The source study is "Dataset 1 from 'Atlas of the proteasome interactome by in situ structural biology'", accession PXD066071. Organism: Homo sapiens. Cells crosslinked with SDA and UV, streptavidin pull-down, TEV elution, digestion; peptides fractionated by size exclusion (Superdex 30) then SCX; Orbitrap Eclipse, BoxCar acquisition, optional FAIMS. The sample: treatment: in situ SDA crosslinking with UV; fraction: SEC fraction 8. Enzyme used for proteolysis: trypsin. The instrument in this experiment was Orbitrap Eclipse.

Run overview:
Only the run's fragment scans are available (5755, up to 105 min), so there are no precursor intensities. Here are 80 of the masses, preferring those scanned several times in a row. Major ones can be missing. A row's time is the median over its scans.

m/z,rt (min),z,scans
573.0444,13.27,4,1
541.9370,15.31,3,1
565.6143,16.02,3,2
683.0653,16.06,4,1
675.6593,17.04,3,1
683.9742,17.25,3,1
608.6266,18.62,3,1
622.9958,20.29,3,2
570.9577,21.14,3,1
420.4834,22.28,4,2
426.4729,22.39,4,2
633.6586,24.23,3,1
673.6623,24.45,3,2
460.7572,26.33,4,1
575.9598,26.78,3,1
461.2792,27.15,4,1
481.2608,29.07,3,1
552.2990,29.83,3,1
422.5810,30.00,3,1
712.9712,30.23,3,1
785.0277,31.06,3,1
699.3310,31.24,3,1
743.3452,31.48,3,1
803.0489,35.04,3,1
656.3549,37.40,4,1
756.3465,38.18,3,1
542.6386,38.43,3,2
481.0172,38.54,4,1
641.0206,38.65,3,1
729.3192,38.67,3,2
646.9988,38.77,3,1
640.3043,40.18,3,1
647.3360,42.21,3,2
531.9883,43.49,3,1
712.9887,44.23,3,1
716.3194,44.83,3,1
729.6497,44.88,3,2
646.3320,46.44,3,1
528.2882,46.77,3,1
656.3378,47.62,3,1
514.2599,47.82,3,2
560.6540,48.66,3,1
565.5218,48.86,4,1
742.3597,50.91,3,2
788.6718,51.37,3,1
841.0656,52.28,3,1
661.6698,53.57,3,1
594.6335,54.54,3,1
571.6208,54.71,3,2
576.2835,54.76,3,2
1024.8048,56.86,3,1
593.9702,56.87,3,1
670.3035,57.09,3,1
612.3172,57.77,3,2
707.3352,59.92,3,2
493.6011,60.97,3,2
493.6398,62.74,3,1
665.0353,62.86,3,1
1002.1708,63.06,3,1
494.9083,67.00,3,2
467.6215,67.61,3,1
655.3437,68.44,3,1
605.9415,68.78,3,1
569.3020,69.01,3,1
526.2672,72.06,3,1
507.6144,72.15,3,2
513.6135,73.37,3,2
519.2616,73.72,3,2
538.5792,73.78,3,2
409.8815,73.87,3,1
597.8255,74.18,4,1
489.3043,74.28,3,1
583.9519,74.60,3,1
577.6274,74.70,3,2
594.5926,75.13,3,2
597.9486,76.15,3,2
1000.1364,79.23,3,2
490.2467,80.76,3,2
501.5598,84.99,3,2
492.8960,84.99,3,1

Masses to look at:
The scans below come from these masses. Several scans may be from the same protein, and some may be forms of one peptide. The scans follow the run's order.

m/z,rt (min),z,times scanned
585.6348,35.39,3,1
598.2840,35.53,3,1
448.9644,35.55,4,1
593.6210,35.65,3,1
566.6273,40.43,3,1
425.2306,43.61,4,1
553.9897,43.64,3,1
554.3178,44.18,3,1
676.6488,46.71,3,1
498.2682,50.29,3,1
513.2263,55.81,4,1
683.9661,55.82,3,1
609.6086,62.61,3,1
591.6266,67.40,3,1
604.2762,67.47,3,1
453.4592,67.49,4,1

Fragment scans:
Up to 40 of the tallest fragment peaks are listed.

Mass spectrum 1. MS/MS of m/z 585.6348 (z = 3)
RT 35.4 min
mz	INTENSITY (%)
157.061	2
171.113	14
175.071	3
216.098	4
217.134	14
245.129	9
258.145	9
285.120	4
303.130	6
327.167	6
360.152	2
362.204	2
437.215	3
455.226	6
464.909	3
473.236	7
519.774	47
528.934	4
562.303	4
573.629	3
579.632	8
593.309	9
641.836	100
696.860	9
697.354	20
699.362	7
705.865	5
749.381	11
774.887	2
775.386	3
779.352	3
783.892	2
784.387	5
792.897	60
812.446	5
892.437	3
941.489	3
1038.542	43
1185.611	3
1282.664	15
Interpreted peaks: y(5) = 562.30 | y(6) = 699.36 | y(7) = 812.45 | y(8) = 941.49 | y(9) = 1038.54 | y(9)++ = 519.77 | y(10) = 1185.61 | y(10)++ = 593.31 | y(11) = 1282.66 | y(11)++ = 641.84 | y(12)++ = 705.87 | y(13)++ = 749.38 | y(14)++ = 792.90 | y(14)+++ = 528.93 | b(2) = 171.11 | b(3) = 258.15 | b(5) = 473.24 | y(12)-H2O++ = 696.86 | y(12)-NH3++ = 697.35 | y(14)-H2O++ = 783.89 | y(14)-NH3++ = 784.39 | b(4)-H2O = 327.17 | b(5)-H2O = 455.23 | precursor-H2O+++ = 579.63 | internal SS-H2O = 157.06 | internal SS = 175.07 | internal SQ = 216.10 | internal PF-CO = 217.13 | internal PF = 245.13 | internal SSQ-H2O = 285.12 | internal SSQ = 303.13
Best match: GISSQPFPELHC(+57.02)AALK - 99%
From: 26S proteasome non-ATPase regulatory subunit 5 (PSMD5, Q16401)

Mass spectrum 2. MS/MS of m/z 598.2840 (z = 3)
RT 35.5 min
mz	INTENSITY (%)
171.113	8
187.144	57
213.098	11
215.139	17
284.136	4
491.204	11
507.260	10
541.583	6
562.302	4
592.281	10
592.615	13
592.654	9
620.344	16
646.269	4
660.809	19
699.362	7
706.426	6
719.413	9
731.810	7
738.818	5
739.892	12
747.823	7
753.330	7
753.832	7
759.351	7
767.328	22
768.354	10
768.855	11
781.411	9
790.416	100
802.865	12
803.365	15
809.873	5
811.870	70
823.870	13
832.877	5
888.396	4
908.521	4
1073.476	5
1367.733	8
Relative to scan 1, the neutral mass is about 37.95 Da heavier. Recurring here: scan 1's b(2), y(5) and y(6). Shifted by that mass, divided by the ion's charge: scan 1's y(11)++ to 660.81, y(13)++ to 768.35, y(14)++ to 811.87, y(14)+++ to 541.58.
Interpreted peaks: y(5) = 562.30 | y(6) = 699.36 | y(11)++ = 660.81 | y(13)++ = 768.35 | y(14)++ = 811.87 | y(14)+++ = 541.58 | b(2) = 171.11 | b(13)++ = 731.81 | b(14)++ = 767.33 | b(15)++ = 823.87 | y(13)-H2O++ = 759.35 | y(14)-H2O++ = 802.87 | precursor-H2O+++ = 592.28 | precursor-H2O+++ isotope = 592.62 | y(13)++ isotope = 768.86 | y(14)-H2O++ isotope = 803.37
Best match: GISSQPFPELHC(+57.02)AALK, carrying a calcium ion in place of two protons (+37.947 Da) at an undetermined site - 90%
From: 26S proteasome non-ATPase regulatory subunit 5 (PSMD5, Q16401)

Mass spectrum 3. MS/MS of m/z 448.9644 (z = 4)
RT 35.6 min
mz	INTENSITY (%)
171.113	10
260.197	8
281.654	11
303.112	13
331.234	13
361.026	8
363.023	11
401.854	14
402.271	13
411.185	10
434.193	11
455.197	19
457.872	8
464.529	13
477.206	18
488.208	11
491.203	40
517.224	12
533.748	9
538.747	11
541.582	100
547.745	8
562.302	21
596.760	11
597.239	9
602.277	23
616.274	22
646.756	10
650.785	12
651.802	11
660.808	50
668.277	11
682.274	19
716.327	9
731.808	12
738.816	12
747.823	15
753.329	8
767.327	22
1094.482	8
Same neutral mass as scan 2, in a different charge state and at about the same time. The peaks in common include scan 2's b(2), b(13)++, b(14)++, y(5), y(11)++ and y(14)+++.
Interpreted peaks: y(2) = 260.20 | y(3) = 331.23 | y(4) = 402.27 | y(5) = 562.30 | y(5)++ = 281.65 | y(9)++ = 538.75 | y(11)++ = 660.81 | y(14)+++ = 541.58 | b(2) = 171.11 | b(10) = 1094.48 | b(11)++ = 616.27 | b(13)++ = 731.81 | b(14)++ = 767.33 | y(11)-H2O++ = 651.80 | y(12)-NH3++ = 716.33 | internal C(+57.02)AA = 303.11
Best match: GISSQPFPELHC(+57.02)AALK, carrying a calcium ion in place of two protons (+37.947 Da) at an undetermined site - 90%
From: 26S proteasome non-ATPase regulatory subunit 5 (PSMD5, Q16401)

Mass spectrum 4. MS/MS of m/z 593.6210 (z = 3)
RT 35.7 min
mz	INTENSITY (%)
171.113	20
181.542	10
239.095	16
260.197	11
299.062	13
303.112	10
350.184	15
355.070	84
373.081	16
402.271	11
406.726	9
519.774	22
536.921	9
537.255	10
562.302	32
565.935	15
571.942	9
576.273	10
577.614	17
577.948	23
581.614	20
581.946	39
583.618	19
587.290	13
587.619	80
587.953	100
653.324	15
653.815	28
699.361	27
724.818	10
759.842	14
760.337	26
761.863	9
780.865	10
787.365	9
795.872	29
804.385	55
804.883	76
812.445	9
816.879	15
Against scan 1, the neutral mass is about 23.96 Da heavier. Shared peaks include scan 1's b(2), y(5), y(6) and y(7). Shifted by that mass, divided by the ion's charge: scan 1's y(11)++ to 653.82, y(14)++ to 804.88, y(14)+++ to 536.92.
Interpreted peaks: y(2) = 260.20 | y(4) = 402.27 | y(5) = 562.30 | y(6) = 699.36 | y(6)++ = 350.18 | y(7) = 812.45 | y(7)++ = 406.73 | y(11)++ = 653.82 | y(14)++ = 804.88 | y(14)+++ = 536.92 | b(2) = 171.11 | b(13)++ = 724.82 | b(14)++ = 760.34 | b(15)++ = 816.88 | y(14)-H2O++ = 795.87 | precursor-H2O+++ = 587.62 | internal C(+57.02)AA = 303.11 | y(14)+++ isotope = 537.26 | precursor-H2O+++ isotope = 587.95
Best match: GISSQPFPELHC(+57.02)AALK plus an aluminium ion in place of three protons (+23.958 Da), site not determined - 90%
From: 26S proteasome non-ATPase regulatory subunit 5 (PSMD5, Q16401)

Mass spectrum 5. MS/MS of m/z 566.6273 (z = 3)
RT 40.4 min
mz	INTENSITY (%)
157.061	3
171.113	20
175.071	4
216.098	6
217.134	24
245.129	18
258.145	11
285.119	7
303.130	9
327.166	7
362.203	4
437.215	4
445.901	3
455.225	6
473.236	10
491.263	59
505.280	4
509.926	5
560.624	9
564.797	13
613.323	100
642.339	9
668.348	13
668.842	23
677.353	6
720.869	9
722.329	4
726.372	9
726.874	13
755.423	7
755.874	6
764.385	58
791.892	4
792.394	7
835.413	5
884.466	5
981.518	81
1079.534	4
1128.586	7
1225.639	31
Compared with scan 1, the neutral mass is about 57.02 Da lighter. Shared peaks include scan 1's b(2), b(3) and b(5). Shifted by that mass: that scan's y(5) to 505.28, y(6) to 642.34, y(7) to 755.42, y(8) to 884.47, y(9) to 981.52.
Interpreted peaks: y(5) = 505.28 | y(6) = 642.34 | y(7) = 755.42 | y(8) = 884.47 | y(9) = 981.52 | y(9)++ = 491.26 | y(10) = 1128.59 | y(10)++ = 564.80 | y(11) = 1225.64 | y(11)++ = 613.32 | y(12)++ = 677.35 | y(13)++ = 720.87 | y(14)++ = 764.39 | y(14)+++ = 509.93 | b(2) = 171.11 | b(3) = 258.15 | b(5) = 473.24 | y(12)-H2O++ = 668.35 | y(12)-NH3++ = 668.84 | y(14)-NH3++ = 755.87 | b(4)-H2O = 327.17 | b(5)-H2O = 455.23 | precursor-H2O+++ = 560.62 | internal SS-H2O = 157.06 | internal SS = 175.07 | internal SQ = 216.10 | internal PF-CO = 217.13 | internal PF = 245.13 | internal SSQ-H2O = 285.12 | internal SSQ = 303.13
Best match: GISSQPFPELHCAALK - 99%
From: 26S proteasome non-ATPase regulatory subunit 5 (PSMD5, Q16401)

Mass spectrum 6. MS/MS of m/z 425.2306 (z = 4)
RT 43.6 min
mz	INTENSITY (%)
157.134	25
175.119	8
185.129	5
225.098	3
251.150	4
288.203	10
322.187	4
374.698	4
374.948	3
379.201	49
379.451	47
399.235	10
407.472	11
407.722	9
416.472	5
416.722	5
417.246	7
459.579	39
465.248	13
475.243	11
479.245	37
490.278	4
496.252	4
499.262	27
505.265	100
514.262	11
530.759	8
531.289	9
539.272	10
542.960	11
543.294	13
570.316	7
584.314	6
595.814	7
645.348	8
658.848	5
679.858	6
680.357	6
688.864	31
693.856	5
Interpreted peaks: nothing assigned
Best match: unknown

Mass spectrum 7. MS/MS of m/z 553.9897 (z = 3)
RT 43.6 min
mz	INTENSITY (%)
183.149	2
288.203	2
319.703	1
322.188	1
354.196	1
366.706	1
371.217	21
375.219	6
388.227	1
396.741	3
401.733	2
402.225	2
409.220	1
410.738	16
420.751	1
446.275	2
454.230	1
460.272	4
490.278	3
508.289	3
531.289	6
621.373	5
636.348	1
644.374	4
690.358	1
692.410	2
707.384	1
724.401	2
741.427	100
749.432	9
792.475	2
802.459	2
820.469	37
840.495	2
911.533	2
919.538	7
Interpreted peaks: y(2) = 288.20 | y(4) = 531.29 | y(5) = 644.37 | y(6) = 741.43 | y(6)++ = 371.22 | y(7) = 840.50 | y(7)++ = 420.75 | y(8) = 911.53 | b(3) = 322.19 | b(4) = 409.22 | b(5) = 508.29 | b(6) = 621.37 | b(7) = 749.43 | b(7)++ = 375.22 | b(8) = 820.47 | b(8)++ = 410.74 | b(9) = 919.54 | b(9)++ = 460.27 | y(6)-NH3 = 724.40 | b(5)-H2O = 490.28 | b(7)-NH3++ = 366.71 | b(8)-H2O = 802.46 | b(8)-H2O++ = 401.73 | b(8)-NH3++ = 402.23 | a(8) = 792.48 | internal PLNE = 454.23
Best match: ALHSVLQAVPLNELR - 99%
From: 26S proteasome non-ATPase regulatory subunit 5 (PSMD5, Q16401)

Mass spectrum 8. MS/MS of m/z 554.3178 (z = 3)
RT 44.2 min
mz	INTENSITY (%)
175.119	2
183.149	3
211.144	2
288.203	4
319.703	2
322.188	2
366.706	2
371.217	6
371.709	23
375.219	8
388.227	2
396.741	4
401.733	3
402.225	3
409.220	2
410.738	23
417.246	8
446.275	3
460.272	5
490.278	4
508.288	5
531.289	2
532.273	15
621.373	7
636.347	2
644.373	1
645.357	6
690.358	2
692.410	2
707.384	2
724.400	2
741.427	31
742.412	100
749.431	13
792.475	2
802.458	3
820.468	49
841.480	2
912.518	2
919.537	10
Relative to scan 7, the neutral mass is about 0.98 Da heavier. Recurring here: scan 7's b(6), b(7), b(7)++, b(8), b(8)++, b(9), b(9)++ and y(2). Moved by the same mass, divided by the ion's charge: scan 7's y(4) to 532.27, y(5) to 645.36, y(6) to 742.41, y(6)++ to 371.71, y(7) to 841.48.
Interpreted peaks: y(1) = 175.12 | y(2) = 288.20 | y(3) = 417.25 | y(4) = 532.27 | y(5) = 645.36 | y(6) = 742.41 | y(6)++ = 371.71 | y(7) = 841.48 | y(8) = 912.52 | b(3) = 322.19 | b(4) = 409.22 | b(5) = 508.29 | b(6) = 621.37 | b(7) = 749.43 | b(7)++ = 375.22 | b(8) = 820.47 | b(8)++ = 410.74 | b(9) = 919.54 | b(9)++ = 460.27 | y(6)-H2O = 724.40 | b(5)-H2O = 490.28 | b(7)-NH3++ = 366.71 | b(8)-H2O = 802.46 | b(8)-H2O++ = 401.73 | b(8)-NH3++ = 402.23 | a(8) = 792.48 | internal PL-CO = 183.15 | internal PL = 211.14
Best match: ALHSVLQAVPLN(+0.98)ELR - 98%
From: 26S proteasome non-ATPase regulatory subunit 5 (PSMD5, Q16401)

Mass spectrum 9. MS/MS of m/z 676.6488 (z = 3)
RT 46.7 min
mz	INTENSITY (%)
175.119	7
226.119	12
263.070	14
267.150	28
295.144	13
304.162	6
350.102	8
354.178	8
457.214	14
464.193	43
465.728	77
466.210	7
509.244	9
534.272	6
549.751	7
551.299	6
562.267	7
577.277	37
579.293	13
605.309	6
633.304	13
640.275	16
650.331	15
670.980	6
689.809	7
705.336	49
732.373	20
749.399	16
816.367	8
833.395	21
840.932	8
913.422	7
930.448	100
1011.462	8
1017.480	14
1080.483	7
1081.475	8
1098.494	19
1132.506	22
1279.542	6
Interpreted peaks: y(1) = 175.12 | y(2) = 304.16 | y(3) = 464.19 | y(4) = 577.28 | y(5) = 705.34 | y(6) = 833.40 | y(7) = 930.45 | y(7)++ = 465.73 | y(8) = 1017.48 | y(8)++ = 509.24 | y(9) = 1132.51 | y(10) = 1279.54 | y(10)++ = 640.28 | y(11)++ = 689.81 | b(2) = 295.14 | b(4) = 466.21 | b(5) = 579.29 | b(6) = 650.33 | b(7) = 749.40 | b(9) = 1011.46 | b(10) = 1098.49 | y(6)-NH3 = 816.37 | y(7)-NH3 = 913.42 | y(7)-NH3++ = 457.21 | b(5)-NH3 = 562.27 | b(6)-NH3 = 633.30 | b(7)-NH3 = 732.37 | b(10)-H2O = 1080.48 | b(10)-NH3 = 1081.48 | a(2) = 267.15 | a(5) = 551.30 | precursor-NH3+++ = 670.98 | internal PQ = 226.12 | internal M(+15.99)D = 263.07 | internal M(+15.99)DS = 350.10 | internal PQQ = 354.18
Best match: FFGNLAVM(+15.99)DSPQQIC(+57.02)ER - 99%
From: 26S proteasome non-ATPase regulatory subunit 5 (PSMD5, Q16401)

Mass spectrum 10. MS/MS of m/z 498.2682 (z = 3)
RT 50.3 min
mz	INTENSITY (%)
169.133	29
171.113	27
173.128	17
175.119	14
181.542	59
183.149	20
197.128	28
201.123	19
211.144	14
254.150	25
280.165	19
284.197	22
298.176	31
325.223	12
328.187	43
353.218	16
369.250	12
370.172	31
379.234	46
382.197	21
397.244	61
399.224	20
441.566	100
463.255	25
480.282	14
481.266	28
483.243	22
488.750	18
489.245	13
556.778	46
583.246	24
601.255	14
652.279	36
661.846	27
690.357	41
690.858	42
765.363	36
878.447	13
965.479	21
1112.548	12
Interpreted peaks: y(1) = 175.12 | y(5) = 652.28 | y(6) = 765.36 | y(7) = 878.45 | y(8) = 965.48 | y(8)++ = 483.24 | y(9) = 1112.55 | y(9)++ = 556.78 | y(11)++ = 661.85 | y(11)+++ = 441.57 | y(12)++ = 690.36 | b(2) = 171.11 | y(12)++ isotope = 690.86
Best match: LGPLFSLLNEN(-17.03)HR - 35%; else LGPLFSLLN(-17.03)ENHR - 35%
From: 26S proteasome non-ATPase regulatory subunit 5 (PSMD5, Q16401), if the peptide is right

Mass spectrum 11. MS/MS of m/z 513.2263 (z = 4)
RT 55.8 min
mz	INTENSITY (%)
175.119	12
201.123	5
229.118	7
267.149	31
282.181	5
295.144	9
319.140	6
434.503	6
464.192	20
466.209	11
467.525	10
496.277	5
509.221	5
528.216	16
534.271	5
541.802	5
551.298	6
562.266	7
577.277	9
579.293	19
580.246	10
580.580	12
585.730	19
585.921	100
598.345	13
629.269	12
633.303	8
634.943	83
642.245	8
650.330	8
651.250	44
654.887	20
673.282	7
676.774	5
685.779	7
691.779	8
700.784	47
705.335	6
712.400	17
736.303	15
Against scan 9, the neutral mass is about 21.95 Da heavier. Shared peaks include scan 9's b(2), b(4), b(5), b(6), y(1), y(3), y(4) and y(5). Moved by the same mass, divided by the ion's charge: scan 9's y(10)++ to 651.25, y(11)++ to 700.78.
Interpreted peaks: y(1) = 175.12 | y(3) = 464.19 | y(4) = 577.28 | y(5) = 705.34 | y(9)++ = 585.73 | y(10)++ = 651.25 | y(11)++ = 700.78 | y(12)++ = 736.30 | b(2) = 295.14 | b(4) = 466.21 | b(5) = 579.29 | b(6) = 650.33 | y(10)-H2O++ = 642.25 | y(11)-H2O++ = 691.78 | b(5)-NH3 = 562.27 | b(6)-NH3 = 633.30 | a(2) = 267.15 | a(5) = 551.30 | internal FGN = 319.14
Best match: FFGNLAVMDSPQQIC(+57.02)ER + a calcium ion in place of two protons (+37.947 Da) (site open) - 90%
From: 26S proteasome non-ATPase regulatory subunit 5 (PSMD5, Q16401)

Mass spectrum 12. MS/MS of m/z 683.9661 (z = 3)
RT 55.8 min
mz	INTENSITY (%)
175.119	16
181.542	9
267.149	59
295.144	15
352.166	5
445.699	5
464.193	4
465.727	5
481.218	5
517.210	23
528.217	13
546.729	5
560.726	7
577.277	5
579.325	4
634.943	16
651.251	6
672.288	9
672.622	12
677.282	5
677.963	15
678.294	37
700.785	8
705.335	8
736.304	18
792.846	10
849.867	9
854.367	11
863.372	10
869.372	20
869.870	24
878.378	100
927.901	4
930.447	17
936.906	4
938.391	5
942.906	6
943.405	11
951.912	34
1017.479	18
The same neutral mass as scan 11, at another charge and at about the same time. Shared peaks include that scan's b(2), y(1), y(3), y(4), y(5), y(10)++, y(11)++ and y(12)++.
Interpreted peaks: y(1) = 175.12 | y(3) = 464.19 | y(4) = 577.28 | y(5) = 705.34 | y(7) = 930.45 | y(7)++ = 465.73 | y(8) = 1017.48 | y(10)++ = 651.25 | y(11)++ = 700.79 | y(12)++ = 736.30 | y(13)++ = 792.85 | y(14)++ = 849.87 | y(15)++ = 878.38 | y(16)++ = 951.91 | y(16)+++ = 634.94 | b(2) = 295.14 | b(3) = 352.17 | y(15)-H2O++ = 869.37 | y(15)-NH3++ = 869.87 | y(16)-H2O++ = 942.91 | y(16)-NH3++ = 943.41 | a(2) = 267.15 | precursor-H2O+++ = 677.96 | precursor-NH3+++ = 678.29
Best match: FFGNLAVMDSPQQIC(+57.02)ER plus a calcium ion in place of two protons (+37.947 Da), site not determined - 90%
From: 26S proteasome non-ATPase regulatory subunit 5 (PSMD5, Q16401)

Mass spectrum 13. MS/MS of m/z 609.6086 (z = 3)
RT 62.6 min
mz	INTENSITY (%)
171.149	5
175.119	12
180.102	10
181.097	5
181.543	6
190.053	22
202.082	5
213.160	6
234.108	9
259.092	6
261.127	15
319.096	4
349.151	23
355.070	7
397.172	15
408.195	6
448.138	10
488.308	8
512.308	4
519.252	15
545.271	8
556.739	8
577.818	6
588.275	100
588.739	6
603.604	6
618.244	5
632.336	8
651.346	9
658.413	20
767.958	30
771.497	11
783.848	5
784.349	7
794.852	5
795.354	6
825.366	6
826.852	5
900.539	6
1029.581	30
Interpreted peaks: y(1) = 175.12 | y(5) = 651.35 | y(13)++ = 783.85 | b(2) = 261.13 | b(3) = 408.20 | b(5)-CH4SO = 545.27 | precursor-CH4SO+++ = 588.28 | precursor-H2O+++ = 603.60 | y(13)++ isotope = 784.35
Best match: LM(+15.99)FNSPGFVEYVVDR with a calcium ion in place of two protons (+37.947 Da) (unlocalised) - 40%
From: 26S proteasome non-ATPase regulatory subunit 5 (PSMD5, Q16401), if the peptide is right

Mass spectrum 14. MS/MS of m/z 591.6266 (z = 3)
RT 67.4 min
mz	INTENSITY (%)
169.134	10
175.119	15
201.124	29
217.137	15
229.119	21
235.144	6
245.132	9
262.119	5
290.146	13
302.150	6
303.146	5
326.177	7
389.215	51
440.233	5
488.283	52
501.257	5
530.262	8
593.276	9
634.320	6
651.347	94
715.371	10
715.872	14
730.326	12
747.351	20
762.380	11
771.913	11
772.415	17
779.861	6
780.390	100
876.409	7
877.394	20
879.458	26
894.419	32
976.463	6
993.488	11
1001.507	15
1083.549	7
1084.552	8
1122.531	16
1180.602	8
Interpreted peaks: y(1) = 175.12 | y(2) = 290.15 | y(3) = 389.22 | y(4) = 488.28 | y(5) = 651.35 | y(5)++ = 326.18 | y(6) = 780.39 | y(7) = 879.46 | y(7)++ = 440.23 | y(9) = 1083.55 | y(10) = 1180.60 | y(11)++ = 634.32 | b(2) = 245.13 | b(5) = 593.28 | b(7) = 747.35 | b(8) = 894.42 | b(9) = 993.49 | b(10) = 1122.53 | y(6)-H2O = 762.38 | b(7)-NH3 = 730.33 | b(8)-H2O = 876.41 | b(8)-NH3 = 877.39 | b(9)-NH3 = 976.46 | a(2) = 217.14 | internal VE-CO = 201.12 | internal VE = 229.12 | internal FN = 262.12 | internal PGF = 302.15 | internal PGFVE = 530.26 | y(9) isotope = 1084.55
Best match: LMFNSPGFVEYVVDR - 99%
From: 26S proteasome non-ATPase regulatory subunit 5 (PSMD5, Q16401)

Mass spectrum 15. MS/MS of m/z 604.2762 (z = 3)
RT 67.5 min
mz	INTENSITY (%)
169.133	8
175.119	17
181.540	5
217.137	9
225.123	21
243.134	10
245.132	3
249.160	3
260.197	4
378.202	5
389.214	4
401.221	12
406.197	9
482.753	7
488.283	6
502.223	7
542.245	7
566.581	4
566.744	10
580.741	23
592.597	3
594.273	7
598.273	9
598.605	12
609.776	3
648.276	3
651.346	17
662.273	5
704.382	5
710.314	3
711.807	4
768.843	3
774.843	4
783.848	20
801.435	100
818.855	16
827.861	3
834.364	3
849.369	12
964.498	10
Against scan 14, this peptide measures about 37.95 Da heavier. Recurring here: that scan's b(2), y(1), y(3), y(4) and y(5).
Interpreted peaks: y(1) = 175.12 | y(3) = 389.21 | y(4) = 488.28 | y(5) = 651.35 | y(10)++ = 609.78 | y(12)++ = 710.31 | y(13)++ = 783.85 | y(14)++ = 849.37 | y(14)+++ = 566.58 | b(2) = 245.13 | y(13)-H2O++ = 774.84 | a(2) = 217.14 | precursor-H2O+++ = 598.27 | precursor-NH3+++ = 598.61 | internal PGFV = 401.22
Best match: LMFNSPGFVEYVVDR + a calcium ion in place of two protons (+37.947 Da) (site open) - 90%
From: 26S proteasome non-ATPase regulatory subunit 5 (PSMD5, Q16401)

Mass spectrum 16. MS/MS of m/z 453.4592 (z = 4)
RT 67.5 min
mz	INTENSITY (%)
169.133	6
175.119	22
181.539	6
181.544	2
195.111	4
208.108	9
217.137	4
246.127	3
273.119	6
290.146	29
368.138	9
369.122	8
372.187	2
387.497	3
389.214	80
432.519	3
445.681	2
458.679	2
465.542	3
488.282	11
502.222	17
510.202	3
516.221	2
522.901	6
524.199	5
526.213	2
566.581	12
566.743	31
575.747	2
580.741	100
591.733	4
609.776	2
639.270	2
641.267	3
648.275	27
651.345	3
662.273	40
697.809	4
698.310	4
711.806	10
Interpreted peaks: y(1) = 175.12 | y(2) = 290.15 | y(3) = 389.21 | y(3)++ = 195.11 | y(4) = 488.28 | y(5) = 651.35 | y(10)++ = 609.78 | y(2)-NH3 = 273.12 | y(3)-NH3 = 372.19 | a(2) = 217.14
Best match: LMFNSPGFVEYVVDR, carrying a calcium ion in place of two protons (+37.947 Da) at an undetermined site - 40%
From: 26S proteasome non-ATPase regulatory subunit 5 (PSMD5, Q16401), if the peptide is right

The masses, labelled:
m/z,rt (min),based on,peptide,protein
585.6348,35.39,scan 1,GISSQPFPELHC(+57.02)AALK,PSMD5
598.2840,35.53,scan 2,"GISSQPFPELHC(+57.02)AALK, carrying a calcium ion in place of two protons (+37.947 Da) at an undetermined site",PSMD5
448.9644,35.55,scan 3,"GISSQPFPELHC(+57.02)AALK, carrying a calcium ion in place of two protons (+37.947 Da) at an undetermined site",PSMD5
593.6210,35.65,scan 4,GISSQPFPELHC(+57.02)AALK with an aluminium ion in place of three protons (+23.958 Da) (unlocalised),PSMD5
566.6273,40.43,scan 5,GISSQPFPELHCAALK,PSMD5
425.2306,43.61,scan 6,no label,-
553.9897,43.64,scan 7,ALHSVLQAVPLNELR,PSMD5
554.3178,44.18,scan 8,ALHSVLQAVPLN(+0.98)ELR,PSMD5
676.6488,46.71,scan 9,FFGNLAVM(+15.99)DSPQQIC(+57.02)ER,PSMD5
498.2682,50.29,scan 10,LGPLFSLLNEN(-17.03)HR (only a guess),"PSMD5, if the peptide is right"
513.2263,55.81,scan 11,"FFGNLAVMDSPQQIC(+57.02)ER plus a calcium ion in place of two protons (+37.947 Da), site not determined",PSMD5
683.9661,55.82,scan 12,"FFGNLAVMDSPQQIC(+57.02)ER, carrying a calcium ion in place of two protons (+37.947 Da) at an undetermined site",PSMD5
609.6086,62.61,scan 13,"LM(+15.99)FNSPGFVEYVVDR plus a calcium ion in place of two protons (+37.947 Da), site not determined (only a guess)","PSMD5, if the peptide is right"
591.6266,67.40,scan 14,LMFNSPGFVEYVVDR,PSMD5
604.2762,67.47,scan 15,LMFNSPGFVEYVVDR with a calcium ion in place of two protons (+37.947 Da) (unlocalised),PSMD5
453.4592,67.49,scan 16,"LMFNSPGFVEYVVDR plus a calcium ion in place of two protons (+37.947 Da), site not determined (only a guess)","PSMD5, if the peptide is right"

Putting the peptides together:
- Scans 1, 2, 3, 4, 5, 7, 8, 9, 11, 12, 14 and 15: 4 peptides of 26S proteasome non-ATPase regulatory subunit 5 (PSMD5, Q16401). These scans cover residues 24-38, 276-292, 401-416 and 430-444 of its 504 residues. Scans 10, 13 and 16 may belong here too.